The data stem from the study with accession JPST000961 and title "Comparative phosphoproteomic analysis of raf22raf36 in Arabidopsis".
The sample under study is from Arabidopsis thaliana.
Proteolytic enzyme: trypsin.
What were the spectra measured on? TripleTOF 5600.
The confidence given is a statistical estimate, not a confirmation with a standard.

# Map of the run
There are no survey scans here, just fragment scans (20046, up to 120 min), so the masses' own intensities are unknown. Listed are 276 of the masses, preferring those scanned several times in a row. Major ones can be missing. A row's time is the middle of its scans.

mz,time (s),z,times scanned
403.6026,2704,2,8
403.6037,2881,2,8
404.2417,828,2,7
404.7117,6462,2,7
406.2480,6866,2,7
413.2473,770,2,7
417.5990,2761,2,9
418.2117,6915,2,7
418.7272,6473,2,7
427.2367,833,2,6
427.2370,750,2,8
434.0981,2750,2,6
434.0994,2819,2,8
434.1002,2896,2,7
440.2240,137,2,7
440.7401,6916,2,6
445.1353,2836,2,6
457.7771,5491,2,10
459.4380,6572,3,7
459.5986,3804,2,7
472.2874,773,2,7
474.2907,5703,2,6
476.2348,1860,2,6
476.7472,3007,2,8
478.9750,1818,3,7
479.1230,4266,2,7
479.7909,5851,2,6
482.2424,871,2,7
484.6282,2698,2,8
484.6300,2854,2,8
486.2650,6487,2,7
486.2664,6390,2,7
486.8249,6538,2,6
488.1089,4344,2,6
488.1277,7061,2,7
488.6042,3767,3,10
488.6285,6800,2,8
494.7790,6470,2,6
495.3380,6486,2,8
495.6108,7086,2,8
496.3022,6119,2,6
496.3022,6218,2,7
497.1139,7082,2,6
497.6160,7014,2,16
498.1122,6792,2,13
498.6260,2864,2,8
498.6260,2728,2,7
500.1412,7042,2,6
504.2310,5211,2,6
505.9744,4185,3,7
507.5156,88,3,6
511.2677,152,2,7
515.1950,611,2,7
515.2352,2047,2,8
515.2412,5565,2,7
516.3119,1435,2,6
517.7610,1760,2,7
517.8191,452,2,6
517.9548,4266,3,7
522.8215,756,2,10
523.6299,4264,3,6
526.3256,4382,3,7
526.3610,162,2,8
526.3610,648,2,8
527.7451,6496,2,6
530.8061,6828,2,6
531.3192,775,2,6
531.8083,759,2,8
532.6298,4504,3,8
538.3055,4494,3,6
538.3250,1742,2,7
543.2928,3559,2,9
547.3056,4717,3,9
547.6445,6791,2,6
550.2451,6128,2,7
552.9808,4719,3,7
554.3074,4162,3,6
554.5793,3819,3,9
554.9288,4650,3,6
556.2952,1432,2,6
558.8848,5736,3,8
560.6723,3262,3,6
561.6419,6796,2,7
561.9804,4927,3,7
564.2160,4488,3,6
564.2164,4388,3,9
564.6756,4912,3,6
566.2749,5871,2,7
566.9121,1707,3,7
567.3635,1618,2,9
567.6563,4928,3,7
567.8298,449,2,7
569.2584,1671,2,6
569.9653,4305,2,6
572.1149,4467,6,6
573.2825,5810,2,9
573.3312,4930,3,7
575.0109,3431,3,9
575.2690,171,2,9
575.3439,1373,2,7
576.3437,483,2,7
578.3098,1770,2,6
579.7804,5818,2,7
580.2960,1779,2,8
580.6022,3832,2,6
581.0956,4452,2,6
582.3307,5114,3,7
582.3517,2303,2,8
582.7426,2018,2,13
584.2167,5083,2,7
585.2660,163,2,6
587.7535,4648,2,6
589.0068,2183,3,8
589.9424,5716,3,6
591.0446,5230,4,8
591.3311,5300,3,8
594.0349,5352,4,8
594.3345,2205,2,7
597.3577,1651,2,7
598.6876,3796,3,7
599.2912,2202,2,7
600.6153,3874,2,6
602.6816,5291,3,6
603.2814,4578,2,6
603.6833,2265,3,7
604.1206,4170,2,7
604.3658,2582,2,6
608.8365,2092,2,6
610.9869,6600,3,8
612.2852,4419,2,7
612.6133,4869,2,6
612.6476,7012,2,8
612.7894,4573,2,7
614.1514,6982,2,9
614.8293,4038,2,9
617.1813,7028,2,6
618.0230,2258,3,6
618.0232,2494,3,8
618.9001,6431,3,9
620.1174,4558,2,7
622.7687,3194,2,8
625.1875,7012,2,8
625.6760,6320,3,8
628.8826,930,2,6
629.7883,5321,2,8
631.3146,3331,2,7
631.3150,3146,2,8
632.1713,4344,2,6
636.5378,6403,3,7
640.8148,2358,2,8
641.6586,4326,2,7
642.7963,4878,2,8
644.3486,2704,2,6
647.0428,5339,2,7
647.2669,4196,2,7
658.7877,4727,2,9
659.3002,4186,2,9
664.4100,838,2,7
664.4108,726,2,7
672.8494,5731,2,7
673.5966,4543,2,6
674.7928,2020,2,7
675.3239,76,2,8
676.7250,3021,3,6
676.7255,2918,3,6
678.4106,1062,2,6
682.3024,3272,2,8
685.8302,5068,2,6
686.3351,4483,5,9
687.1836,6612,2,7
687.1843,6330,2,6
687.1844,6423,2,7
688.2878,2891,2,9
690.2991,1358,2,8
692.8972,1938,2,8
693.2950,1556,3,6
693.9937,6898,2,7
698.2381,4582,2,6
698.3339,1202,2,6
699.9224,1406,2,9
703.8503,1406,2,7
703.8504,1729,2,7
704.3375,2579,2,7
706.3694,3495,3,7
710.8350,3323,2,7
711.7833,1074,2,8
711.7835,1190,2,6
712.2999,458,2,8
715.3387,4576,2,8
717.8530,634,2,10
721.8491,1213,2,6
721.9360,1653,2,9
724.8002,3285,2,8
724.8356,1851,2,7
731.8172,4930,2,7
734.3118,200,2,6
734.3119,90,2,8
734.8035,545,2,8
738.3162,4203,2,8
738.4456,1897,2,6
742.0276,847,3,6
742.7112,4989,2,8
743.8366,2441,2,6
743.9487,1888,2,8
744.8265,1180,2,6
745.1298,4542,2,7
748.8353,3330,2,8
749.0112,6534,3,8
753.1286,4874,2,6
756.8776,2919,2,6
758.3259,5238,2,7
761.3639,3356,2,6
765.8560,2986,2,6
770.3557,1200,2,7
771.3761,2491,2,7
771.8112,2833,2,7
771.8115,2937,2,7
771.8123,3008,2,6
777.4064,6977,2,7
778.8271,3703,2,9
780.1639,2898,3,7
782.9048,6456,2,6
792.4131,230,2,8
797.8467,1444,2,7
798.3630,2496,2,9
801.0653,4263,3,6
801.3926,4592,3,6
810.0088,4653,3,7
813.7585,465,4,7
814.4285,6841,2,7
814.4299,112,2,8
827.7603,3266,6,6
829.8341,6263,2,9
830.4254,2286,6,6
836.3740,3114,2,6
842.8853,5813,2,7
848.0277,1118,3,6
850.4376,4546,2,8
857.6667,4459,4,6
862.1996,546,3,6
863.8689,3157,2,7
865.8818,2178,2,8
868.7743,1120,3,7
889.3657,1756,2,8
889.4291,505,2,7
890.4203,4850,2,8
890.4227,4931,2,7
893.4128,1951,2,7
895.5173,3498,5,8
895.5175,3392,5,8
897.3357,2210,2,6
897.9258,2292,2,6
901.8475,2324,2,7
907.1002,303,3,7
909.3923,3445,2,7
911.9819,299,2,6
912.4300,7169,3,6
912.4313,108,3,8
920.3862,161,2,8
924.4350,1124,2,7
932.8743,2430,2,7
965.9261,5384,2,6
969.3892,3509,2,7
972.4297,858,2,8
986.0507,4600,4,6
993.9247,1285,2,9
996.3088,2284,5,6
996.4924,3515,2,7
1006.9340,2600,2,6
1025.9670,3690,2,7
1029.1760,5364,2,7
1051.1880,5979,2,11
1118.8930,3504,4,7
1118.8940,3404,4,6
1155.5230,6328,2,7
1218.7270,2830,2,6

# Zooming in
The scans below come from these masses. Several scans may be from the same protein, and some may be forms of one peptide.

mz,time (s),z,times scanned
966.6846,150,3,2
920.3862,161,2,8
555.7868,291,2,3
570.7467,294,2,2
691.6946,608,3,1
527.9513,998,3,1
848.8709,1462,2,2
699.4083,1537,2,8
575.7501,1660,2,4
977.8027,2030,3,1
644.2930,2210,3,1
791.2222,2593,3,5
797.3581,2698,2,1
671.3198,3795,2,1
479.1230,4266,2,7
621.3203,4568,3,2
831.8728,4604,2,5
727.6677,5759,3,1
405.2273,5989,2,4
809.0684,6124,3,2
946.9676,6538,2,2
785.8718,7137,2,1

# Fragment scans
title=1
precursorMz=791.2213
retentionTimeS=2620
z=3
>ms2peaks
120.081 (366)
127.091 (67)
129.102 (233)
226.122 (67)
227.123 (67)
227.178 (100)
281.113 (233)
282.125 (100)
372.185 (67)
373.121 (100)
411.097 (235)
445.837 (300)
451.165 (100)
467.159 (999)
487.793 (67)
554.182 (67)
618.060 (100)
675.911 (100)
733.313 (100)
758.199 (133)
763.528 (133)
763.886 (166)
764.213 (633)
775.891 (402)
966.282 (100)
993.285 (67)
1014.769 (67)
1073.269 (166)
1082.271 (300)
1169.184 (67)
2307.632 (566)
Proposed peptide: unknown

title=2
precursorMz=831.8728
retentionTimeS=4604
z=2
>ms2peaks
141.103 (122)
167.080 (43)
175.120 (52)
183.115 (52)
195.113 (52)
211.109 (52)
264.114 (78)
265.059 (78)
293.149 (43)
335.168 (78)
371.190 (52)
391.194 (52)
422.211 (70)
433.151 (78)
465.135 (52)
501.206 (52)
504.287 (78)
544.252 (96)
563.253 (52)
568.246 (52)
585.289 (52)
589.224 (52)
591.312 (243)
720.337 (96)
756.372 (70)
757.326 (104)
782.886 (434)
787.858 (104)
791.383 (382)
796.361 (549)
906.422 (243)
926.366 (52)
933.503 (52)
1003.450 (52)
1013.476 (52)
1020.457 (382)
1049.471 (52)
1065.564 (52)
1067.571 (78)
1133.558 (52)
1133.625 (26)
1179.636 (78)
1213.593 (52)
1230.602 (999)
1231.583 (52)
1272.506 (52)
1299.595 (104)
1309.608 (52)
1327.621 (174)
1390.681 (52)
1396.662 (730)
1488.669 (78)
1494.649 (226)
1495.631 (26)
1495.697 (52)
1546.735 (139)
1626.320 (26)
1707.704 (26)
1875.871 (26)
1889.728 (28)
Proposed peptide: APPS(ph)PLNDAESLSER
Assignment confidence: 99%
Could also be: nothing close
From: Phototropin-2 (PHOT2, P93025)
Annotation: a2 = 141.103, y1 = 175.120, internal PP = 195.113, internal PS(ph) = 265.059, b4-98 = 335.168, y3 = 391.194, b4 = 433.151, y4 = 504.287, y5 = 591.312, b7 = 757.326, precursor-98^2 = 782.886, y14-17^2 = 787.858, y7 = 791.383, y14^2 = 796.361, y8 = 906.422, b9-17 = 926.366, y9-17 = 1003.450, y9 = 1020.457, y10 = 1133.558, y11-17 = 1213.593, y11 = 1230.602, y12-98 = 1299.595, b14-98 = 1390.681, y13-98 = 1396.662, y13 = 1494.649

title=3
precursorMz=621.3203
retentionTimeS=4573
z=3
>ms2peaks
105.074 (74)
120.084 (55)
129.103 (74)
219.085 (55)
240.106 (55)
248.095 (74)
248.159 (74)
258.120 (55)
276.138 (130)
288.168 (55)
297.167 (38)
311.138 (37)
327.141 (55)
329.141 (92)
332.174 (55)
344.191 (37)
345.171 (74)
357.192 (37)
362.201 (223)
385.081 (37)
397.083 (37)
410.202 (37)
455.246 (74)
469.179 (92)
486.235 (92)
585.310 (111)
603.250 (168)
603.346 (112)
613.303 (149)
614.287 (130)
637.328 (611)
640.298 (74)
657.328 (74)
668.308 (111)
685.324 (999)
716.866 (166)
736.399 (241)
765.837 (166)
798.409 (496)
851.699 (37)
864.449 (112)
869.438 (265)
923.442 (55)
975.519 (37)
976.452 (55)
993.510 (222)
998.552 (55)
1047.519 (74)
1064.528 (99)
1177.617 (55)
Proposed peptide: KADGNGAAIAEQVFQNTK
Assignment confidence: 99%
Could also be: nothing close
From: Guanosine deaminase (GSDA, Q94BU8)
Annotation: y1-18 = 129.103, y2 = 248.159, y3-18 = 344.191, y3-17 = 345.171, y3 = 362.201, b5 = 486.235, b13^2 = 613.303, b7 = 614.287, y5 = 637.328, a8 = 657.328, b8-17 = 668.308, b8 = 685.324, y6 = 736.399, b9 = 798.409, y7 = 864.449, b10 = 869.438, y8 = 993.510, y9-17 = 1047.519, y9 = 1064.528, y10 = 1177.617

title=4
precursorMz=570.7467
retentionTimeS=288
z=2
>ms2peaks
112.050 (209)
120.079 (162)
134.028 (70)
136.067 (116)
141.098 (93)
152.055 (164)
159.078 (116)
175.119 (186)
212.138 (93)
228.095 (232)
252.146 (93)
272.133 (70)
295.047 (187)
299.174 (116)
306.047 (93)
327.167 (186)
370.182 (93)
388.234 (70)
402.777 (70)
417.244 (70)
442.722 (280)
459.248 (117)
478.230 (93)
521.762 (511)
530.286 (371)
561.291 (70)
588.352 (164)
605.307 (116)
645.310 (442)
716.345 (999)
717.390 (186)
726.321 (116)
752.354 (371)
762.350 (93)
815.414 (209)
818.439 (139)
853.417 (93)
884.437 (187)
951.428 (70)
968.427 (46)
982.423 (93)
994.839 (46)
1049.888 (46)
Proposed peptide: SAS(ph)VADAFHR
Assignment confidence: 99%
Could also be: nothing close
From: Protein OBERON 4 (OBE4, Q84TI3)
Annotation: imm(F) = 120.079, b2 = 159.078, y1 = 175.119, b3-98 = 228.095, b4-98 = 327.167, y8-98^2 = 442.722, y3 = 459.248, precursor-98^2 = 521.762, y4 = 530.286, y5 = 645.310, y6 = 716.345, y7 = 815.414, y8-98 = 884.437, y8 = 982.423

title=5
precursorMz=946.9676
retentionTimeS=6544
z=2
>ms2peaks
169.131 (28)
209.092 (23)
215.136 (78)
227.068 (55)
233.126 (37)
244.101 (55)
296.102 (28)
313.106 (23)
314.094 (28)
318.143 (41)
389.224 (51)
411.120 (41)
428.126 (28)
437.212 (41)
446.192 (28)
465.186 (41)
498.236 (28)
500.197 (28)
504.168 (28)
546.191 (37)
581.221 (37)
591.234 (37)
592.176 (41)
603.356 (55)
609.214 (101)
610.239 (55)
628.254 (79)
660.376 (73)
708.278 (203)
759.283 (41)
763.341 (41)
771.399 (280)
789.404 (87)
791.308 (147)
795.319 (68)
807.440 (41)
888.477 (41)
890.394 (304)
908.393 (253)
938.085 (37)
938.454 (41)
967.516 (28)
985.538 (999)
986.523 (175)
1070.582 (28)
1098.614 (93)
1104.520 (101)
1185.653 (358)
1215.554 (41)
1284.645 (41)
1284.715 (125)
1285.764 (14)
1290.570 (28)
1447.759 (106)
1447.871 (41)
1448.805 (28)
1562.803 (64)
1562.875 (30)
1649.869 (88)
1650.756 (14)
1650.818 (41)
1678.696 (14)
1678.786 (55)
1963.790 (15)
Proposed peptide: DQSDYVSIPVEGPYKPV
Assignment confidence: 99%
Could also be: nothing close
From: Adenosylhomocysteinase 2 (SAHH2, Q9LK36)
Annotation: y2 = 215.136, b2-17 = 227.068, b3-17 = 314.094, internal GPY = 318.143, a5 = 581.221, y5 = 603.356, b5 = 609.214, y6 = 660.376, b6 = 708.278, y7-18 = 771.399, y7 = 789.404, b7 = 795.319, y8 = 888.477, b8-18 = 890.394, b8 = 908.393, precursor-17^2 = 938.454, y9-18 = 967.516, y9 = 985.538, y10 = 1098.614, b10 = 1104.520, y11 = 1185.653, b11-18 = 1215.554, y12 = 1284.715, b12 = 1290.570, y13 = 1447.759, y14 = 1562.803, y15 = 1649.869, b15 = 1678.786

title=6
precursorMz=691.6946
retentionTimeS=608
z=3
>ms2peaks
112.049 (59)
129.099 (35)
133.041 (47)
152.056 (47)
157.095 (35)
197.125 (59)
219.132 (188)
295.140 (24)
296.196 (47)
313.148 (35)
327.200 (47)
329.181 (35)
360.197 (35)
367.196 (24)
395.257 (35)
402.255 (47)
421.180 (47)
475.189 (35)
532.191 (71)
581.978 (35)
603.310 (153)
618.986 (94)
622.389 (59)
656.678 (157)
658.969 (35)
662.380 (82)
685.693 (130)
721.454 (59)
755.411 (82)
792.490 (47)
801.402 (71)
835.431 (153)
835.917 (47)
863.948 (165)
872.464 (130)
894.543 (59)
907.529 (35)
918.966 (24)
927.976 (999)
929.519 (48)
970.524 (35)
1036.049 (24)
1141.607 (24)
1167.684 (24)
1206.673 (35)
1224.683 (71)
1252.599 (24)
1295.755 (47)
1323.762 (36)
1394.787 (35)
Proposed peptide: VGSSSGKPTKPVVVADC(cam)GQLS
Assignment confidence: 99%
Could also be: nothing close
From: Peptidyl-prolyl cis-trans isomerase CYP18-3 (CYP18-3, P34790)
Annotation: a2 = 129.099, imm(C(cam)) = 133.041, b2 = 157.095, internal PV = 197.125, y2 = 219.132, internal PVV = 296.196, b4-18 = 313.148, internal KPT = 327.200, y3-18 = 329.181, b7 = 603.310, internal PTKPVV = 622.389, b14^2 = 662.380, precursor-18^3 = 685.693, b16^2 = 755.411, b9 = 801.402, b17^2 = 835.431, b18^2 = 863.948, b19-18^2 = 918.966, b19^2 = 927.976, b10 = 929.519, b13-18 = 1206.673, b13 = 1224.683, a14 = 1295.755, b14 = 1323.762, b15 = 1394.787

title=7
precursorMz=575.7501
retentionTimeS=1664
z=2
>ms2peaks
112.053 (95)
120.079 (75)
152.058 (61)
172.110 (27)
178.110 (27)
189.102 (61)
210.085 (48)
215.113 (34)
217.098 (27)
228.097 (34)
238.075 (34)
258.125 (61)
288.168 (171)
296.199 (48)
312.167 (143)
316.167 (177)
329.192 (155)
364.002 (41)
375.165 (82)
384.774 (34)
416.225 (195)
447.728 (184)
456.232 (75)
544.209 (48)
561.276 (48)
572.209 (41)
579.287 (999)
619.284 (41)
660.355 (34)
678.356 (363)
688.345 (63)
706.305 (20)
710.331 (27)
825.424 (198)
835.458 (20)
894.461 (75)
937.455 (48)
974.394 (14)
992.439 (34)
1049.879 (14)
Proposed peptide: ASS(ph)FVYSPGR
Assignment confidence: 95%
Could also be: nothing close
From: Probable ADP-ribosylation factor GTPase-activating protein AGD14 (AGD14, Q8RXE7)
Annotation: imm(F) = 120.079, y2-17 = 215.113, b3-98 = 228.097, y3-17 = 312.167, y3 = 329.192, b4-98 = 375.165, y4 = 416.225, y8-98^2 = 447.728, y5-18 = 561.276, b5 = 572.209, y5 = 579.287, y6 = 678.356, y7 = 825.424

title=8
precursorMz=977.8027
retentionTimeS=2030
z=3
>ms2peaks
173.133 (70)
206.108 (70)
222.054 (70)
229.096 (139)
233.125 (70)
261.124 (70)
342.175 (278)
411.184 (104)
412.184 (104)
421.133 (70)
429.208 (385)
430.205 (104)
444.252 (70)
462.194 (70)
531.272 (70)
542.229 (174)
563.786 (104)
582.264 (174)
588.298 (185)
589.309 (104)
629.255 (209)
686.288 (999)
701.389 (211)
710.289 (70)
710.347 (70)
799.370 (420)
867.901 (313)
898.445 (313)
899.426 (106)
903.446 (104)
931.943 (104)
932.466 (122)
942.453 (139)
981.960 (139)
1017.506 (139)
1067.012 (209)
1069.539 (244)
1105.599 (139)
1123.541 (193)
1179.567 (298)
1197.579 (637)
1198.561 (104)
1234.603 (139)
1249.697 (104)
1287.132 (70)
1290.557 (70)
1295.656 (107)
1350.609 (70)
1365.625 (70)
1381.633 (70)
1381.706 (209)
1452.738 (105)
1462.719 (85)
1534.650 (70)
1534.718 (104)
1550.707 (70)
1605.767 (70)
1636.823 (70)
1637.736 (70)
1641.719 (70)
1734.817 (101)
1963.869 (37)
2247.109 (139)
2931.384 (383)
Proposed peptide: NNLSPSASQGIGAPSPYSYAAVLGSSLS(ph)R
Assignment confidence: 75%
Could also be: NNLSPSASQGIGAPSPYSYAAVLGSS(ph)LSR (25%)
From: Pumilio homolog 1 (APUM1, Q9ZW07) (or a close relative)
Annotation for the leading candidate: b2 = 229.096, internal PY = 261.124, b3 = 342.175, b4-17 = 412.184, b4 = 429.208, y4-98 = 444.252, y4 = 542.229, y5 = 629.255, y6 = 686.288, y7-98 = 701.389, y7 = 799.370, y16^2 = 867.901, y8 = 898.445, b9 = 899.426, y18^2 = 931.943, b11 = 1069.539, y11-98 = 1105.599, b13-18 = 1179.567, b13 = 1197.579, y14-98 = 1452.738, y14 = 1550.707, y16-98 = 1636.823, y15 = 1637.736, y16 = 1734.817, precursor = 2931.384

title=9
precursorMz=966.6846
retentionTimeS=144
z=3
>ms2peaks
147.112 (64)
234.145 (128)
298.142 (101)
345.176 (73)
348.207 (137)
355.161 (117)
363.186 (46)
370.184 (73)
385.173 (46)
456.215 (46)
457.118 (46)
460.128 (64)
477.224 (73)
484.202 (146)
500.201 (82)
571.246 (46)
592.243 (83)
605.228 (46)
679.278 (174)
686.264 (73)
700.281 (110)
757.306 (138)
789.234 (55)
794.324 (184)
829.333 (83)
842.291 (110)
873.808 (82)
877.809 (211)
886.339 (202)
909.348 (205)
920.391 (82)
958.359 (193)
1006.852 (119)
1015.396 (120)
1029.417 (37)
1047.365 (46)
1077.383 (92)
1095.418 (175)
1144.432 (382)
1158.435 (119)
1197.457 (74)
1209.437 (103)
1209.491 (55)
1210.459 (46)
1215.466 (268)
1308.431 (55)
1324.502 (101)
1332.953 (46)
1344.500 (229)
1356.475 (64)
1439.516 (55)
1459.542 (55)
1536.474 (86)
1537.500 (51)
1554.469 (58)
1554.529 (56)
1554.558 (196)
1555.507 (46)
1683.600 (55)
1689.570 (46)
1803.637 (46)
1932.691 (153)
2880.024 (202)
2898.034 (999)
Proposed peptide: DAPAESDAEEEAEDDDNEGDDSDNESK
Assignment confidence: 99%
Could also be: nothing close
From: Calreticulin-1 (CRT1, O04151)
Annotation: y1 = 147.112, y2 = 234.145, internal PAE = 298.142, y3-18 = 345.176, b4 = 355.161, y3 = 363.186, internal PAES = 385.173, internal DDDN = 460.128, y4 = 477.224, b5 = 484.202, internal PAESD = 500.201, b6 = 571.246, y11^2 = 605.228, y6 = 679.278, b7 = 686.264, b8 = 757.306, y7 = 794.324, y15^2 = 842.291, y16^2 = 877.809, b9 = 886.339, y8 = 909.348, y18^2 = 1006.852, b10 = 1015.396, y10-18 = 1077.383, y10 = 1095.418, b11 = 1144.432, b12-18 = 1197.457, y11 = 1209.437, b12 = 1215.466, y12 = 1324.502, b13 = 1344.500, y25^2 = 1356.475, y13 = 1439.516, b14 = 1459.542, y14-17 = 1537.500, y14 = 1554.529, y15 = 1683.600, b16 = 1689.570, b17 = 1803.637, b18 = 1932.691, precursor = 2898.034

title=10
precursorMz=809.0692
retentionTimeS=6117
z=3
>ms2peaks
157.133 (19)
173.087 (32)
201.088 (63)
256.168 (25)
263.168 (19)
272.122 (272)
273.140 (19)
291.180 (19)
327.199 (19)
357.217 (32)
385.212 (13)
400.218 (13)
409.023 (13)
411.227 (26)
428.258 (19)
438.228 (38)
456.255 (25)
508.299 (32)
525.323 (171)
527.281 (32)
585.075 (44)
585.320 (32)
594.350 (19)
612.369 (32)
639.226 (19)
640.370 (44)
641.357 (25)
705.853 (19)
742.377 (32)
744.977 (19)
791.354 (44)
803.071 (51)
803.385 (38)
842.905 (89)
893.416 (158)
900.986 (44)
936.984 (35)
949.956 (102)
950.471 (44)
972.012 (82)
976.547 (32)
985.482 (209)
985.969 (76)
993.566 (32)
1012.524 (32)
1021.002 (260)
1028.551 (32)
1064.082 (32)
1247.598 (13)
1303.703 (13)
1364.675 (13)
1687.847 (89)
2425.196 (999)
Proposed peptide: AEALAALTSAFNSSPSSKS(ph)PPRR
Assignment confidence: 60%
Could also be: AEALAALTSAFNSS(ph)PSSKSPPRR (15%); AEALAALTSAFNSSPSS(ph)KSPPRR (10%); AEALAALTSAFNSSPS(ph)SKSPPRR (10%)
From: Villin-3 (VLN3, O81645)
Annotation for the leading candidate: b2 = 201.088, internal ALA = 256.168, y4^2 = 263.168, b3 = 272.122, a4 = 357.217, b4 = 385.212, internal PSSK = 400.218, b5-18 = 438.228, y4-17 = 508.299, y4 = 525.323, b6 = 527.281, y5-98 = 594.350, b7 = 640.370, y21^3 = 742.377, precursor-18^3 = 803.071, precursor-17^3 = 803.385, y15^2 = 842.905, y16^2 = 893.416, y17-98^2 = 900.986, y17^2 = 949.956, b20-98^2 = 950.471, y19-98^2 = 972.012, y18^2 = 985.482, y9-98 = 993.566, y19^2 = 1021.002, b11-18 = 1028.551, y21-98^2 = 1064.082, y11-18 = 1247.598, y16-98 = 1687.847, precursor = 2425.196

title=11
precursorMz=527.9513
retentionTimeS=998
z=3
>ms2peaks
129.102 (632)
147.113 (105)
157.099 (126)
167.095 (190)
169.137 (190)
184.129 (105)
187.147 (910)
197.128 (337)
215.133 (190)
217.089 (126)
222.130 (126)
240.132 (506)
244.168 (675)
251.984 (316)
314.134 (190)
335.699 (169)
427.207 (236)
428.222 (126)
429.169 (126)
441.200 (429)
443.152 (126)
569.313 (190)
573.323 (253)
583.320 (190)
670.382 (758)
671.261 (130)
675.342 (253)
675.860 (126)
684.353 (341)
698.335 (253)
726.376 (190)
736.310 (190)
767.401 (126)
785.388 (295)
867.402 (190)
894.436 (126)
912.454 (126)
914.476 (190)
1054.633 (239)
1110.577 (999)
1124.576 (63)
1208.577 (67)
Proposed peptide: TIEKPVEDPSELPK
Assignment confidence: 99%
Could also be: nothing close
From: Glutamine synthetase, chloroplastic/mitochondrial (GLN2, Q43127)
Annotation: y1-18 = 129.102, y1 = 147.113, a2 = 187.147, b2-18 = 197.128, y2 = 244.168, internal PSE = 314.134, internal PVED = 441.200, y5 = 573.323, y6 = 670.382, y12-18^2 = 675.342, y12^2 = 684.353, y7-18 = 767.401, y7 = 785.388, b8 = 912.454, y10 = 1110.577, b11-17 = 1208.577

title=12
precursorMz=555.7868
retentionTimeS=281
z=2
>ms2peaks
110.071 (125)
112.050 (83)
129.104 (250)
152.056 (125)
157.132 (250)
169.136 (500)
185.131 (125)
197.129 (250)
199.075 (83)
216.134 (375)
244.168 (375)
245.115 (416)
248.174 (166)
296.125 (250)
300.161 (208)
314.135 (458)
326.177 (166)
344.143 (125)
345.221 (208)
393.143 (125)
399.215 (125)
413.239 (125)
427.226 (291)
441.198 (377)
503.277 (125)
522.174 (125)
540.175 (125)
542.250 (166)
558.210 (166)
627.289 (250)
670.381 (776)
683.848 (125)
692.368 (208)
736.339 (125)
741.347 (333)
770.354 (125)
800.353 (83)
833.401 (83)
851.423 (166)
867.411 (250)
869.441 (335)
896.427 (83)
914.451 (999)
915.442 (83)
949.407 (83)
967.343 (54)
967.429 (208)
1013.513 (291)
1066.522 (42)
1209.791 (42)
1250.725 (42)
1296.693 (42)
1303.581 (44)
Proposed peptide: PVEDPSELPK
Assignment confidence: 99%
Could also be: nothing close
From: Glutamine synthetase, chloroplastic/mitochondrial (GLN2, Q43127)
Annotation: y1-18 = 129.104, a2 = 169.136, b2 = 197.129, y2 = 244.168, internal PSE-18 = 296.125, internal PSE = 314.135, b3 = 326.177, b4 = 441.198, y6 = 670.381, b8 = 867.411, y8-18 = 896.427, y8 = 914.451, y9 = 1013.513

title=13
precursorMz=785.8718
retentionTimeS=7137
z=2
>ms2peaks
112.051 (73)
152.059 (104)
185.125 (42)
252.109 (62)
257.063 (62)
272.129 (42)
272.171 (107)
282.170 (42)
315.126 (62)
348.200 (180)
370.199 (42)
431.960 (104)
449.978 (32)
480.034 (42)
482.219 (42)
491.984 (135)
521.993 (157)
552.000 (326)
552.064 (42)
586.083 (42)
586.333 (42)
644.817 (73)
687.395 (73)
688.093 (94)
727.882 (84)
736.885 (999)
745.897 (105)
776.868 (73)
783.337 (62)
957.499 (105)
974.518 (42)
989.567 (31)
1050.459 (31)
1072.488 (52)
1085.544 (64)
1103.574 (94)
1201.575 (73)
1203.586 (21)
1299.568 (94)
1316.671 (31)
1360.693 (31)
Proposed peptide: LAGQEFGT(ph)TTGRPR
Assignment confidence: 50%
Could also be: LAGQEFGTT(ph)TGRPR (30%); LAGQEFGTTT(ph)GRPR (10%)
From: Adenylosuccinate synthetase, chloroplastic (PURA, Q96529)
Annotation for the leading candidate: b2 = 185.125, y2 = 272.171, b5-17 = 482.219, y5 = 586.333, y12-98^2 = 644.817, y6 = 687.395, precursor-98^2 = 736.885, precursor-18^2 = 776.868, y9-98 = 974.518, y9 = 1072.488, y10-98 = 1103.574, b12-98 = 1201.575, b12 = 1299.568

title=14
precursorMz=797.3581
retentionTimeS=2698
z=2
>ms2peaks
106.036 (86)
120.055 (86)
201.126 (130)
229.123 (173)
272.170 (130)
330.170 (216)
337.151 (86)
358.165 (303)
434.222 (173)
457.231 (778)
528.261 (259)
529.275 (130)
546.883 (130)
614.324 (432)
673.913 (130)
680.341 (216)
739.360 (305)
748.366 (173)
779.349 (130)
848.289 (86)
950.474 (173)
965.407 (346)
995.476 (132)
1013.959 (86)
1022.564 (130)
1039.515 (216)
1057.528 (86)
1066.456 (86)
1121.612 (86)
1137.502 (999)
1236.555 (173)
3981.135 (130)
Proposed peptide: (ac)-SDLVATS(ph)PSPSSAPR
Assignment confidence: 55%
Could also be: (ac)-SDLVATSPS(ph)PSSAPR (30%)
From: Conserved oligomeric Golgi complex subunit 2 (AT9943_LOCUS16582, A0A7G2F0N3)
Annotation for the leading candidate: y2 = 272.170, a3 = 330.170, b3 = 358.165, y9-98^2 = 434.222, b4 = 457.231, b5 = 528.261, y6 = 614.324, precursor-98^2 = 748.366, y9 = 965.407, y11-98 = 1039.515, y10 = 1066.456, y11 = 1137.502, y12 = 1236.555

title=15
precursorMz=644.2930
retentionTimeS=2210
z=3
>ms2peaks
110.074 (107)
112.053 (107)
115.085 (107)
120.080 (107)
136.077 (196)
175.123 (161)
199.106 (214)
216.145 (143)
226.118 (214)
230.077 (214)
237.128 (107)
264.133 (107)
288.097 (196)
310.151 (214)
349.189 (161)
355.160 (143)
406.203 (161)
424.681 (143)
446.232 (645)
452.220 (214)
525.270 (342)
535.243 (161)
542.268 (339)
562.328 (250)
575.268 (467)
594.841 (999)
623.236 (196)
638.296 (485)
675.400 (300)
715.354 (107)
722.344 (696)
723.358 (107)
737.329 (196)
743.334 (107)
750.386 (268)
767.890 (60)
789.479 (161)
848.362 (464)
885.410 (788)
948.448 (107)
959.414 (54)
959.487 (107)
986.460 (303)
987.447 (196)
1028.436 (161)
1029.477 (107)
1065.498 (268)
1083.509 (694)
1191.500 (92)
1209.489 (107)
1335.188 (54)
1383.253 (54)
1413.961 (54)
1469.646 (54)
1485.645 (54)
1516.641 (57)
Proposed peptide: SKT(ph)PEPQPTYFEPSSR
Assignment confidence: 80%
Could also be: S(ph)KTPEPQPTYFEPSSR (20%)
From: PEARLI 4 protein (pEARLI 4, Q39177)
Annotation for the leading candidate: imm(F) = 120.080, imm(Y) = 136.077, b2-17 = 199.106, internal PQ = 226.118, y3 = 349.189, internal EPQ = 355.160, b7^2 = 424.681, y4 = 446.232, b5-98 = 525.270, y9^2 = 542.268, y5 = 575.268, b5 = 623.236, precursor-18^3 = 638.296, y6 = 722.344, b7-98 = 750.386, b7 = 848.362, y7 = 885.410, y8 = 986.460, b9-18 = 1028.436, y9-18 = 1065.498, y9 = 1083.509, b10-18 = 1191.500, b12 = 1485.645

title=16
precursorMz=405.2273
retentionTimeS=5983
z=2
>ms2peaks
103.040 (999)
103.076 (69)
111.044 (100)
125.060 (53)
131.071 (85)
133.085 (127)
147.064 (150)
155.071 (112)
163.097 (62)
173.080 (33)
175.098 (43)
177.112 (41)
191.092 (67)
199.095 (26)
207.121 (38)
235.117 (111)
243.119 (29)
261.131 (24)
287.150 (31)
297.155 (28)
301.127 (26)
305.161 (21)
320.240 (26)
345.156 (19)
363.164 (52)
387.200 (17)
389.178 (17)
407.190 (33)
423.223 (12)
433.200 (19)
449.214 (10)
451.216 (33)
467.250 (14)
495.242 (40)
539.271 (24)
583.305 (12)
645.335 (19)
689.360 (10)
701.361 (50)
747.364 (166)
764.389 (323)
Proposed peptide: unidentified

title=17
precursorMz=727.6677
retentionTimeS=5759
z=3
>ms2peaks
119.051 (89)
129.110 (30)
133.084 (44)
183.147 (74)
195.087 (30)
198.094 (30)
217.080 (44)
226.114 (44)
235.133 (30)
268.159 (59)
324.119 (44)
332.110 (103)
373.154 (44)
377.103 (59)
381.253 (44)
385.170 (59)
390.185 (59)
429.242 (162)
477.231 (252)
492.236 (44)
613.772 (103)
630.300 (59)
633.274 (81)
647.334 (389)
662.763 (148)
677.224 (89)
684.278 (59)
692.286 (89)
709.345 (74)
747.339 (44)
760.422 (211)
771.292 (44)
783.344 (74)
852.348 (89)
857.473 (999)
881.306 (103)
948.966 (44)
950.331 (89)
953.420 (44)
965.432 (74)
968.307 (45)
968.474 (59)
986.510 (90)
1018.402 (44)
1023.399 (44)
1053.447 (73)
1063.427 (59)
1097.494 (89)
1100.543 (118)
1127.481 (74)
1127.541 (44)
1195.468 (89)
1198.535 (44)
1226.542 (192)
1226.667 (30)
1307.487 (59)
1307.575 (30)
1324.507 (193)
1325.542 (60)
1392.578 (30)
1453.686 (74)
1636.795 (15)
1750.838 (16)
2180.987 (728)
Proposed peptide: VSGS(ph)EHGFSLNEPLGISENK
Assignment confidence: 55%
Could also be: VS(ph)GSEHGFSLNEPLGISENK (30%)
From: E3 ubiquitin-protein ligase UPL2 (UPL2, Q8H0T4) (or a close relative)
Annotation for the leading candidate: internal HG = 195.087, internal SE = 217.080, b3-18 = 226.114, y8^2 = 429.242, y4 = 477.231, b10-98^2 = 492.236, b12-98^2 = 613.772, y6-17 = 630.300, y6 = 647.334, b12^2 = 662.763, b6 = 677.224, y7 = 760.422, b8-98 = 783.344, y8 = 857.473, b8 = 881.306, y18-98^2 = 948.966, b9-18 = 950.331, y9 = 986.510, b10-18 = 1063.427, b11-98 = 1097.494, y10 = 1100.543, b11 = 1195.468, b12-98 = 1226.542, b12-17 = 1307.487, b12 = 1324.507, precursor = 2180.987

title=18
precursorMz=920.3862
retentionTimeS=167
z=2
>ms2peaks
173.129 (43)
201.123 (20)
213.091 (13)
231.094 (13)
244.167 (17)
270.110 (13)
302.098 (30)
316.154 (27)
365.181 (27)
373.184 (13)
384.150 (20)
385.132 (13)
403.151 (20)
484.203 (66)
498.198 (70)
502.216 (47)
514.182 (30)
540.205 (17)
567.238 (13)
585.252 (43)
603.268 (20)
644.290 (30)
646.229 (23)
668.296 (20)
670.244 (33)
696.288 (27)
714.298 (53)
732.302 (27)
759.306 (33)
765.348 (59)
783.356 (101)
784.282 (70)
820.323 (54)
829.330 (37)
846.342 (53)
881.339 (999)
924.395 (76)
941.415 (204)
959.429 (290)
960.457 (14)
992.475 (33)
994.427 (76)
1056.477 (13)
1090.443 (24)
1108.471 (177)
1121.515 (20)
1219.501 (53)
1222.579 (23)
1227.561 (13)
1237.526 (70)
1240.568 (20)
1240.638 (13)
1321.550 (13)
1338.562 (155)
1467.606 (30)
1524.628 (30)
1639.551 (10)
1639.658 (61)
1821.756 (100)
Proposed peptide: TVDGETENLPNGDSS(ph)PK
Assignment confidence: 75%
Could also be: TVDGETENLPNGDS(ph)SPK (25%)
From: Protein REDUCED CHLOROPLAST COVERAGE 2 (REC2, F4JKH6)
Annotation for the leading candidate: a2 = 173.129, b2 = 201.123, y2 = 244.167, internal DGE = 302.098, b3 = 316.154, internal PNGD = 384.150, b5-18 = 484.203, y4 = 498.198, b5 = 502.216, b6-18 = 585.252, b6 = 603.268, y6 = 670.244, b7-18 = 714.298, b7 = 732.302, y8-98 = 783.356, y7 = 784.282, y15^2 = 820.323, b8-17 = 829.330, b8 = 846.342, y8 = 881.339, b9-18 = 941.415, b9 = 959.429, y9 = 994.427, b10 = 1056.477, y10-18 = 1090.443, y10 = 1108.471, y11-18 = 1219.501, b12 = 1227.561, y11 = 1237.526, y12-98 = 1240.568, y12-17 = 1321.550, y12 = 1338.562, y13 = 1467.606, y14 = 1524.628, y15 = 1639.658

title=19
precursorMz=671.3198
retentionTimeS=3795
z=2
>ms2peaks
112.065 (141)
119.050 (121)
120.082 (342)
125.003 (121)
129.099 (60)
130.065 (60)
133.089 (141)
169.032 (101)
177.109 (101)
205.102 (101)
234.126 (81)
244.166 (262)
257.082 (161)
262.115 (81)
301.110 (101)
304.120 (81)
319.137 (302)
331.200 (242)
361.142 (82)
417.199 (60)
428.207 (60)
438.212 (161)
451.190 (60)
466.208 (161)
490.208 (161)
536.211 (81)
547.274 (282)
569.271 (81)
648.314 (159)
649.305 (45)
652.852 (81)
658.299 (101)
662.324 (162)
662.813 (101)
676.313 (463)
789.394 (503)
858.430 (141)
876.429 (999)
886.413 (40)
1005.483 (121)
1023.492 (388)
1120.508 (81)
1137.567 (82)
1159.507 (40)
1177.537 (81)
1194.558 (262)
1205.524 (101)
Proposed peptide: FGNFSIESESPK
Assignment confidence: 99%
Could also be: nothing close
From: Glutathione S-transferase U20 (GSTU20, Q8L7C9)
Annotation: imm(F) = 120.082, y2 = 244.166, b3 = 319.137, y3 = 331.200, internal SIES = 417.199, a4 = 438.212, b4 = 466.208, b5-17 = 536.211, y5 = 547.274, y10^2 = 569.271, b6-18 = 648.314, b6-17 = 649.305, y6-18 = 658.299, precursor-18^2 = 662.324, precursor-17^2 = 662.813, y6 = 676.313, y7 = 789.394, y8-18 = 858.430, y8 = 876.429, y9-18 = 1005.483, y9 = 1023.492, y10-17 = 1120.508, b11-18 = 1177.537, y11 = 1194.558

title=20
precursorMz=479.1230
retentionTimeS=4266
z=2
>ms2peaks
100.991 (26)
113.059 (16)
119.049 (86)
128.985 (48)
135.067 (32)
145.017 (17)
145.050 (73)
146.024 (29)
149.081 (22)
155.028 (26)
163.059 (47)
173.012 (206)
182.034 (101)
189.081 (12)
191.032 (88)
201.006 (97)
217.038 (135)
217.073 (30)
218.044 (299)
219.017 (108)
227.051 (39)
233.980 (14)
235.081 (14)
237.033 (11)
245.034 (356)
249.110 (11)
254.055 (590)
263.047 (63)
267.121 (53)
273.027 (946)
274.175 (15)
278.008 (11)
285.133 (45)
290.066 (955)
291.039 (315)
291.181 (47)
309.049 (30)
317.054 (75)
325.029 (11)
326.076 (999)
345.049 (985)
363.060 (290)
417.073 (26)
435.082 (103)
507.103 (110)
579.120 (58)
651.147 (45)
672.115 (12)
Proposed peptide: unassigned

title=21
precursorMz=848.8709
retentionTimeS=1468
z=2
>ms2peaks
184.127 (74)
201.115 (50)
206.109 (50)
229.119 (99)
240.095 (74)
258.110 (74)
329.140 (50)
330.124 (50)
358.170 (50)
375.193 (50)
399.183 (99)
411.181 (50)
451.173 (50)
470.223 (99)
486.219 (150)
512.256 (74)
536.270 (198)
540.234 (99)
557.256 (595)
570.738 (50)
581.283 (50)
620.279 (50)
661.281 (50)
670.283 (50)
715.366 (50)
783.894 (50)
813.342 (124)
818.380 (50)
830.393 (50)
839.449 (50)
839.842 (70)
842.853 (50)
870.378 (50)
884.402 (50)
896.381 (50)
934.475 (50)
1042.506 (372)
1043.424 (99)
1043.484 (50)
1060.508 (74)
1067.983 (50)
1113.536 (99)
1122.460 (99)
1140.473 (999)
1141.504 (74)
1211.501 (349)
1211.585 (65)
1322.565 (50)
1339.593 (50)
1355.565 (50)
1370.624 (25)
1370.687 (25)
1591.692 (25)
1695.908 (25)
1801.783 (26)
Proposed peptide: DIEQAPTESDSLS(ph)PK
Assignment confidence: 75%
Could also be: DIEQAPTESDS(ph)LSPK (10%)
From: RIC1 C-terminal alpha solenoid region domain-containing protein (C24_LOCUS16402, A0A5S9XMS9)
Annotation for the leading candidate: b2 = 229.119, internal EQ-18 = 240.095, internal EQ = 258.110, b4 = 486.219, b5-17 = 540.234, b5 = 557.256, y10^2 = 570.738, y12-18^2 = 661.281, y12^2 = 670.283, y7-98 = 715.366, y7 = 813.342, b8 = 884.402, y10-98 = 1042.506, y9 = 1043.424, y11-98 = 1113.536, y10-18 = 1122.460, y10 = 1140.473, y11 = 1211.501, y12-17 = 1322.565, y12 = 1339.593, y13-98 = 1370.624

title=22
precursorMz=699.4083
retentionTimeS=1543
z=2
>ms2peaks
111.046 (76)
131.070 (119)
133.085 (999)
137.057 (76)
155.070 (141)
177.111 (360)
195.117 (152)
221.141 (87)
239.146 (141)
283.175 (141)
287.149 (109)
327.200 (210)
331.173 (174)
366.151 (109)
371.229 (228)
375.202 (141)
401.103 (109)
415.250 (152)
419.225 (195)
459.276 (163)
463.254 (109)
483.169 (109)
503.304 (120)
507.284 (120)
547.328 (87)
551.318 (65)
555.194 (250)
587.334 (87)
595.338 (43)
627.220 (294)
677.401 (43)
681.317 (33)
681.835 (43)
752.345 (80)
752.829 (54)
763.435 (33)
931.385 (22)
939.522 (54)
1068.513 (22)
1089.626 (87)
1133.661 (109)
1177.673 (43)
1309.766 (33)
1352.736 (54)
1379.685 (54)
Proposed peptide: no confident match

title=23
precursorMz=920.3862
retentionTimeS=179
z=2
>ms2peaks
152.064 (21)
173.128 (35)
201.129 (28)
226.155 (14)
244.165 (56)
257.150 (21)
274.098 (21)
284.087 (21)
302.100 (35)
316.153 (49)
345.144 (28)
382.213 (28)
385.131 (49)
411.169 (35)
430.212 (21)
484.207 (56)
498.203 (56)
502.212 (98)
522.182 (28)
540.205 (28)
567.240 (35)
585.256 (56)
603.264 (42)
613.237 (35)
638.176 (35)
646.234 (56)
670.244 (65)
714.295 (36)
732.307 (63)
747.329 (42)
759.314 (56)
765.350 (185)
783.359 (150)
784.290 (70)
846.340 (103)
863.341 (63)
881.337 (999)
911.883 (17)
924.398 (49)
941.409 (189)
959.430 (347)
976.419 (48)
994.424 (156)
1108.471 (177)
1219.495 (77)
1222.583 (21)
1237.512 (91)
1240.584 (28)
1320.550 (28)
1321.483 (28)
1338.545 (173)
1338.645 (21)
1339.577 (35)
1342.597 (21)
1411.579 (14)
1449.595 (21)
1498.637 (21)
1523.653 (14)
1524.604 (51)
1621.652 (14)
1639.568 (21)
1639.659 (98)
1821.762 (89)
Proposed peptide: TVDGETENLPNGDSS(ph)PK
Assignment confidence: 95%
Could also be: nothing close
From: Protein REDUCED CHLOROPLAST COVERAGE 2 (REC2, F4JKH6)
Annotation: a2 = 173.128, y2-18 = 226.155, y2 = 244.165, internal DGE-18 = 284.087, internal DGE = 302.100, b3 = 316.153, internal TEN = 345.144, y3 = 411.169, b5-18 = 484.207, y4 = 498.203, b5 = 502.212, b6-18 = 585.256, b6 = 603.264, y6 = 670.244, b7-18 = 714.295, b7 = 732.307, y8-98 = 783.359, y7 = 784.290, b8 = 846.340, y8-18 = 863.341, y8 = 881.337, precursor-17^2 = 911.883, b9-18 = 941.409, b9 = 959.430, y9-18 = 976.419, y9 = 994.424, y10 = 1108.471, y11-18 = 1219.495, y11 = 1237.512, y12-98 = 1240.584, y12-18 = 1320.550, y12 = 1338.545, b13 = 1342.597, b14-18 = 1411.579, y13-18 = 1449.595, b15-98 = 1498.637, y14 = 1524.604, y15-18 = 1621.652, y15 = 1639.659

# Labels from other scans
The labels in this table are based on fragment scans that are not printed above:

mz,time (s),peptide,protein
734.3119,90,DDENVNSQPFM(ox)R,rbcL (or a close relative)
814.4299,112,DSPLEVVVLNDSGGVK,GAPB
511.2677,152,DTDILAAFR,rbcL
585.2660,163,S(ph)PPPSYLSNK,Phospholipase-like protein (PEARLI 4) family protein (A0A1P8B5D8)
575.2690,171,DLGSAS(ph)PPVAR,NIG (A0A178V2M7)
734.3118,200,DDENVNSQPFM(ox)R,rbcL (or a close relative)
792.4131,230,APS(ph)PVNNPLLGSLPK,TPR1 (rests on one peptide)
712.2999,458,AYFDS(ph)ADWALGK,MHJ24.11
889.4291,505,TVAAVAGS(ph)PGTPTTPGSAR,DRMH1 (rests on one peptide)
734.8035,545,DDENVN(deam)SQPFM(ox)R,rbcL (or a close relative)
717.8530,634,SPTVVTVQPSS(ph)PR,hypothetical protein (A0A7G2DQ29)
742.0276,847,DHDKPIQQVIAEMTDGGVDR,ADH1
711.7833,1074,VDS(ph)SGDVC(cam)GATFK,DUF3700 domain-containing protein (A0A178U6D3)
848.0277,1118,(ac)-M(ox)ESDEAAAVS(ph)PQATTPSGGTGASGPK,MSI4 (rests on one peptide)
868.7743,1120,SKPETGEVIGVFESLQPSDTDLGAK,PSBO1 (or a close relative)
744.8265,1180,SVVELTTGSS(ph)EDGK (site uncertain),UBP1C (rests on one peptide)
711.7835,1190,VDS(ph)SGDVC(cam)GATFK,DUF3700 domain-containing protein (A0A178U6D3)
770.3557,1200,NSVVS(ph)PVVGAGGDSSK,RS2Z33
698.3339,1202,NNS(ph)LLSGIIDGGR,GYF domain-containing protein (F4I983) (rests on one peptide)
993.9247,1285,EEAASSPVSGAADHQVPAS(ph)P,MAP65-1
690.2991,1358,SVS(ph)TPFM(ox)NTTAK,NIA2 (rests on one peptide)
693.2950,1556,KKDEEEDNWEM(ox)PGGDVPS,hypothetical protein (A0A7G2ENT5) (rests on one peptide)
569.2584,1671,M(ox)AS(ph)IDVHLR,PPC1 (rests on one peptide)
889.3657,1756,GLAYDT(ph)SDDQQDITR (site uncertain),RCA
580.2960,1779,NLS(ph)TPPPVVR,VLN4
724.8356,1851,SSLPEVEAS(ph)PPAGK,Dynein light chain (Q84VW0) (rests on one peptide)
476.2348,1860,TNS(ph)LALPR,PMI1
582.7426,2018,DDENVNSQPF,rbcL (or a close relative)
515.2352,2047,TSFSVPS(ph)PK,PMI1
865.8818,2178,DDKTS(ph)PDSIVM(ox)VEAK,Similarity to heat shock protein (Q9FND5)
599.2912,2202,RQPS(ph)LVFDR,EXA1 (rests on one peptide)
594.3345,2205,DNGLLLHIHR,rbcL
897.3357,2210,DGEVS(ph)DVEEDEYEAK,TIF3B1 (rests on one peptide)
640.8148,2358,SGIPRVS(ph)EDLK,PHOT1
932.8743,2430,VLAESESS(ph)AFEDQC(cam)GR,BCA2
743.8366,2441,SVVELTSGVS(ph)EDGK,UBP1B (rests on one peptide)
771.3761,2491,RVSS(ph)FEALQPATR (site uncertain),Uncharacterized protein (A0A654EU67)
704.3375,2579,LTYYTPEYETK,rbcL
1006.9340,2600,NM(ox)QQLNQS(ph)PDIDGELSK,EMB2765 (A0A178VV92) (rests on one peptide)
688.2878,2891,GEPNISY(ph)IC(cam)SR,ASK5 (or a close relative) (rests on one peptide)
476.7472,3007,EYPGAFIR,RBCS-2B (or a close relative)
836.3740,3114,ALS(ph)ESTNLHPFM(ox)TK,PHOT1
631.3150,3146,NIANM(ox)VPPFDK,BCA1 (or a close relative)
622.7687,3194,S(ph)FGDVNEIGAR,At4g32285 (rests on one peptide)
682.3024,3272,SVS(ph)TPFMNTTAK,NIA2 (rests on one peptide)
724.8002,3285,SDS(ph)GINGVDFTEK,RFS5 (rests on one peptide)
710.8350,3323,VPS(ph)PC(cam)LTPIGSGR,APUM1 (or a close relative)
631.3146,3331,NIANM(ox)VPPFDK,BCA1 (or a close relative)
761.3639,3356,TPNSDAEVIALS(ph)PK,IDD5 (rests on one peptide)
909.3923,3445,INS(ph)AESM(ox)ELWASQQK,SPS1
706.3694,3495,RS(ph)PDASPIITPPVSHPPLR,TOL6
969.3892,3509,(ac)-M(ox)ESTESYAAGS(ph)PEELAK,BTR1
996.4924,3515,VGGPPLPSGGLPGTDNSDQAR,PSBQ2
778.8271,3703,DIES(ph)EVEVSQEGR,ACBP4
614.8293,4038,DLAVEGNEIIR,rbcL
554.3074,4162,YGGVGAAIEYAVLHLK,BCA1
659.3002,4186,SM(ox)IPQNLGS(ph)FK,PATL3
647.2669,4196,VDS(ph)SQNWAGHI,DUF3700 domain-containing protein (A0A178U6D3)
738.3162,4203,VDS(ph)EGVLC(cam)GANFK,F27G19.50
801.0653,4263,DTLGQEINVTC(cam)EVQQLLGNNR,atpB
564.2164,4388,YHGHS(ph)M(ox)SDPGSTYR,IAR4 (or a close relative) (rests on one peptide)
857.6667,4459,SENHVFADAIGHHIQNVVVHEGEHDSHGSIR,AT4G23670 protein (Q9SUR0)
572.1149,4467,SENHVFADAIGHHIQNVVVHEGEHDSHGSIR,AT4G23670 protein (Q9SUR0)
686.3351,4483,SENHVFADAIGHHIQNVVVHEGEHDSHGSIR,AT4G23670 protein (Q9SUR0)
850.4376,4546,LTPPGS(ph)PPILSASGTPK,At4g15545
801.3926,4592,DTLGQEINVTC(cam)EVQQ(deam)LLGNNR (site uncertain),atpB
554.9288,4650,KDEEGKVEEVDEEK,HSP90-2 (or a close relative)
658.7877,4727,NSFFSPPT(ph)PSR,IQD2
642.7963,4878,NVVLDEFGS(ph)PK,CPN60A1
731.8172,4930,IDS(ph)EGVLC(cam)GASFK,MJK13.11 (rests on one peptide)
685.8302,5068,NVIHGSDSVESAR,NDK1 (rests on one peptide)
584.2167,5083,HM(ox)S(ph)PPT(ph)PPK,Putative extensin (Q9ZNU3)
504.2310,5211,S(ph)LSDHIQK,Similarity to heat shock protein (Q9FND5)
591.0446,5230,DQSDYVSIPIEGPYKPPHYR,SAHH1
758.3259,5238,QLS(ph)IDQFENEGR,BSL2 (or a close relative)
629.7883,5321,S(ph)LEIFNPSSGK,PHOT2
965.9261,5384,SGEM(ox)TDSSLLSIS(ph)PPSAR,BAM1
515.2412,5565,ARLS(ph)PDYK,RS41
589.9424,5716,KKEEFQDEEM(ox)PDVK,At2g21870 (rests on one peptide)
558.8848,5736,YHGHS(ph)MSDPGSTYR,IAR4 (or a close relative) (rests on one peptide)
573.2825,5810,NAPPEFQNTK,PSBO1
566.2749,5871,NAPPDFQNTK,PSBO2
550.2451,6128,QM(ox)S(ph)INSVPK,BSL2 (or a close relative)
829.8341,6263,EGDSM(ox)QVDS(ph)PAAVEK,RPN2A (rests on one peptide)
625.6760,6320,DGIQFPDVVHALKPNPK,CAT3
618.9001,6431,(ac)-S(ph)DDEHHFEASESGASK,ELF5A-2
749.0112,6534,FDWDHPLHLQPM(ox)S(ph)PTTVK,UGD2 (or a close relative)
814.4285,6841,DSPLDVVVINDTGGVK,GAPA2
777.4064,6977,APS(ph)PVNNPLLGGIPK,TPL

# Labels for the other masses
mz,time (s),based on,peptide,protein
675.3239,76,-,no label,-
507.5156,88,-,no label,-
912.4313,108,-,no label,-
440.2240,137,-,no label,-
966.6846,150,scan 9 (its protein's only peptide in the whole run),DAPAESDAEEEAEDDDNEGDDSDNESK,CRT1 (rests on one peptide)
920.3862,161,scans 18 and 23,TVDGETENLPNGDSS(ph)PK,REC2
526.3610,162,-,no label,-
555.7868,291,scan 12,PVEDPSELPK,GLN2
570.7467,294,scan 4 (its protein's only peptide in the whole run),SAS(ph)VADAFHR,OBE4 (rests on one peptide)
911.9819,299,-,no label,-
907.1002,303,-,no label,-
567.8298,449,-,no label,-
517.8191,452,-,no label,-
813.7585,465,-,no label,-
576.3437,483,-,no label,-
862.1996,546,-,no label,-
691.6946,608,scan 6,VGSSSGKPTKPVVVADC(cam)GQLS,CYP18-3
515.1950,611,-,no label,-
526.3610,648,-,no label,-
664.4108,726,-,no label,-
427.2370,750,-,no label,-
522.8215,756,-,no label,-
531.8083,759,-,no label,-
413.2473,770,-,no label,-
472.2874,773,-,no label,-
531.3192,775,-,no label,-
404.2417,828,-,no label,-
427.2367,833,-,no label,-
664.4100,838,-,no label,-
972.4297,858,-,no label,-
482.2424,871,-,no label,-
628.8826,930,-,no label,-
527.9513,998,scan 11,TIEKPVEDPSELPK,GLN2
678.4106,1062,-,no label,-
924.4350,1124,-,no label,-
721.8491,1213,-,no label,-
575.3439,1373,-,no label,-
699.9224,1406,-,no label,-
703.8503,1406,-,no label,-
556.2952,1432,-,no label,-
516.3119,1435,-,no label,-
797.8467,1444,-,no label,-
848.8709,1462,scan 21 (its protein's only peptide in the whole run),DIEQAPTESDSLS(ph)PK (site uncertain),RIC1 C-terminal alpha solenoid region domain-containing protein (A0A5S9XMS9) (rests on one peptide)
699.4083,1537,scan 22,no label,-
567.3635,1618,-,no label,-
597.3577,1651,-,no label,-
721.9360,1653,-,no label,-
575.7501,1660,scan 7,ASS(ph)FVYSPGR,AGD14
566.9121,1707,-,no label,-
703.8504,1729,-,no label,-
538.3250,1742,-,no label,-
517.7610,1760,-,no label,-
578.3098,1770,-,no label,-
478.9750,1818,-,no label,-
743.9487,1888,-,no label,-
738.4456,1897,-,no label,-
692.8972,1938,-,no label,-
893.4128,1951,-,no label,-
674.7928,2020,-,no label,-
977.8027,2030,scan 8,NNLSPSASQGIGAPSPYSYAAVLGSSLS(ph)R (site uncertain),APUM1 (or a close relative)
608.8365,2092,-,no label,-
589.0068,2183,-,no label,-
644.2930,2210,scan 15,SKT(ph)PEPQPTYFEPSSR (site uncertain),pEARLI 4
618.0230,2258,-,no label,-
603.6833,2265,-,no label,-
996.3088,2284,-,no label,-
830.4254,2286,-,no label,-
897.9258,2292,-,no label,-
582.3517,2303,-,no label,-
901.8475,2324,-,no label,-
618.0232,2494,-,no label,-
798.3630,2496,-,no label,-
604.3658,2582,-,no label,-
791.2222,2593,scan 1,no label,-
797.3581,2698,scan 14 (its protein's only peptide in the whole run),(ac)-SDLVATS(ph)PSPSSAPR (site uncertain),Conserved oligomeric Golgi complex subunit 2 (A0A7G2F0N3) (rests on one peptide)
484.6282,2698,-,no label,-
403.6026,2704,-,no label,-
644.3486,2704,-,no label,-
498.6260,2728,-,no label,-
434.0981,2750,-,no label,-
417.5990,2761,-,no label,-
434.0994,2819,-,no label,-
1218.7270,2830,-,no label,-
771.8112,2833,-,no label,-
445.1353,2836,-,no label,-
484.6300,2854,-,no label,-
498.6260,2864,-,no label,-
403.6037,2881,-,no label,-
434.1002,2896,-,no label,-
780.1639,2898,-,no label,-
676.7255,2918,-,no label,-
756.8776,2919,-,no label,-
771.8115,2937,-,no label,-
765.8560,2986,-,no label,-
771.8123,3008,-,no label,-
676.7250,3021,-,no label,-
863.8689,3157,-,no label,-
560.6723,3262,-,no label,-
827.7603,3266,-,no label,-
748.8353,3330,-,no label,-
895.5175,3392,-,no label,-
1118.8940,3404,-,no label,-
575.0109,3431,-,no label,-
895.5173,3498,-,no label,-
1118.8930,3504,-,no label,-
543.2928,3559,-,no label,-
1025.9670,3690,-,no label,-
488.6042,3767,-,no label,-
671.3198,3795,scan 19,FGNFSIESESPK,GSTU20
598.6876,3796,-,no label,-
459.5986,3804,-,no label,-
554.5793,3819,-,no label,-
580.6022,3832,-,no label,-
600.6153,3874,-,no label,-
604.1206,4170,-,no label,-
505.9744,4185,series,"likely a PEG-type polymer or detergent, one of a series with steps of C2H4O",-
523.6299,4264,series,"likely a PEG-type polymer or detergent, one of a series with steps of C2H4O",-
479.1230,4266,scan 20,no label,-
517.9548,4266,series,"likely a PEG-type polymer or detergent, one of a series with steps of C2H4O",-
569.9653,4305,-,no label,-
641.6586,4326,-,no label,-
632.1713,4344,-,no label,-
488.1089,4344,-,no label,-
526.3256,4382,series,"likely a PEG-type polymer or detergent, one of a series with steps of C2H4O",-
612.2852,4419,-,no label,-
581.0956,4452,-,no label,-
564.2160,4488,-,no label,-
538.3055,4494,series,"likely a PEG-type polymer or detergent, one of a series with steps of C2H4O",-
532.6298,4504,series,"likely a PEG-type polymer or detergent, one of a series with steps of C2H4O",-
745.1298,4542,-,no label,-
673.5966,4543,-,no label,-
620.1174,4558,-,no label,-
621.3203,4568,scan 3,KADGNGAAIAEQVFQNTK,GSDA
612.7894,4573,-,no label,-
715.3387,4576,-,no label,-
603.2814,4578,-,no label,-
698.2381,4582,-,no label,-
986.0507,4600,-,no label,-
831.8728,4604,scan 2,APPS(ph)PLNDAESLSER,PHOT2
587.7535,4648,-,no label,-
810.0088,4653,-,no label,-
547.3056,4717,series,"likely a PEG-type polymer or detergent, one of a series with steps of C2H4O",-
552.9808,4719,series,"likely a PEG-type polymer or detergent, one of a series with steps of C2H4O",-
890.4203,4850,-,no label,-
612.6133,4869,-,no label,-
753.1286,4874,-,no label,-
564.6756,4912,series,"likely a PEG-type polymer or detergent, one of a series with steps of C2H4O",-
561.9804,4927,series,"likely a PEG-type polymer or detergent, one of a series with steps of C2H4O",-
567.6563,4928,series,"likely a PEG-type polymer or detergent, one of a series with steps of C2H4O",-
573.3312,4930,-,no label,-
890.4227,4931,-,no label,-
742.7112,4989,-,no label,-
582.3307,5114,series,"likely a PEG-type polymer or detergent, one of a series with steps of C2H4O",-
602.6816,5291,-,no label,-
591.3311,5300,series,"likely a PEG-type polymer or detergent, one of a series with steps of C2H4O",-
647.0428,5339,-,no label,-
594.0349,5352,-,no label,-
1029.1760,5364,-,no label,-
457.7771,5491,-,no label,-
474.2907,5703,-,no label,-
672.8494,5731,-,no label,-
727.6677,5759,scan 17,VSGS(ph)EHGFSLNEPLGISENK (site uncertain),UPL2 (or a close relative)
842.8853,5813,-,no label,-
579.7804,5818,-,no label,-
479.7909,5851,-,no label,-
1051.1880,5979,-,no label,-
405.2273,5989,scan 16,no label,-
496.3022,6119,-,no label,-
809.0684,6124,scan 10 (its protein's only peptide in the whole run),AEALAALTSAFNSSPSSKS(ph)PPRR (site uncertain),VLN3 (rests on one peptide)
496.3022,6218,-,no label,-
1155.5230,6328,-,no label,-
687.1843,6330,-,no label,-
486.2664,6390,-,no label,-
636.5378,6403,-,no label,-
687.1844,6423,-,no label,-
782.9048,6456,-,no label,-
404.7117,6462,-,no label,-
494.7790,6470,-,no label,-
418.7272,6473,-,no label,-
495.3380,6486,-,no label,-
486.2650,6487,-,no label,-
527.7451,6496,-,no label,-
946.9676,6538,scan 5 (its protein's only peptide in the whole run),DQSDYVSIPVEGPYKPV,SAHH2 (rests on one peptide)
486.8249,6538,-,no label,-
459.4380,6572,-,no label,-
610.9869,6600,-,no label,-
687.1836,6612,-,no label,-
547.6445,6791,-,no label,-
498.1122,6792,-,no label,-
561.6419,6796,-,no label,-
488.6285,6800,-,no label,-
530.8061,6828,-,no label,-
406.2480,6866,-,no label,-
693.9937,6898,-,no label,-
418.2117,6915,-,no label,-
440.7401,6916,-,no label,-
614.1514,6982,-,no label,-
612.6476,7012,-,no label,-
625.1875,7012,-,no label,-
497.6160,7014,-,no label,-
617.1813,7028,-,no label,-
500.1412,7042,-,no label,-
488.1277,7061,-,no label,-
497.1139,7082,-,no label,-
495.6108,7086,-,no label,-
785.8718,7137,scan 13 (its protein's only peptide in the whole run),LAGQEFGT(ph)TTGRPR (site uncertain),PURA (rests on one peptide)
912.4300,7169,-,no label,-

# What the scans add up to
- Scans 11 and 12: 2 peptides of Glutamine synthetase, chloroplastic/mitochondrial (GLN2, Q43127). These scans cover residues 97-110 of its 430 residues.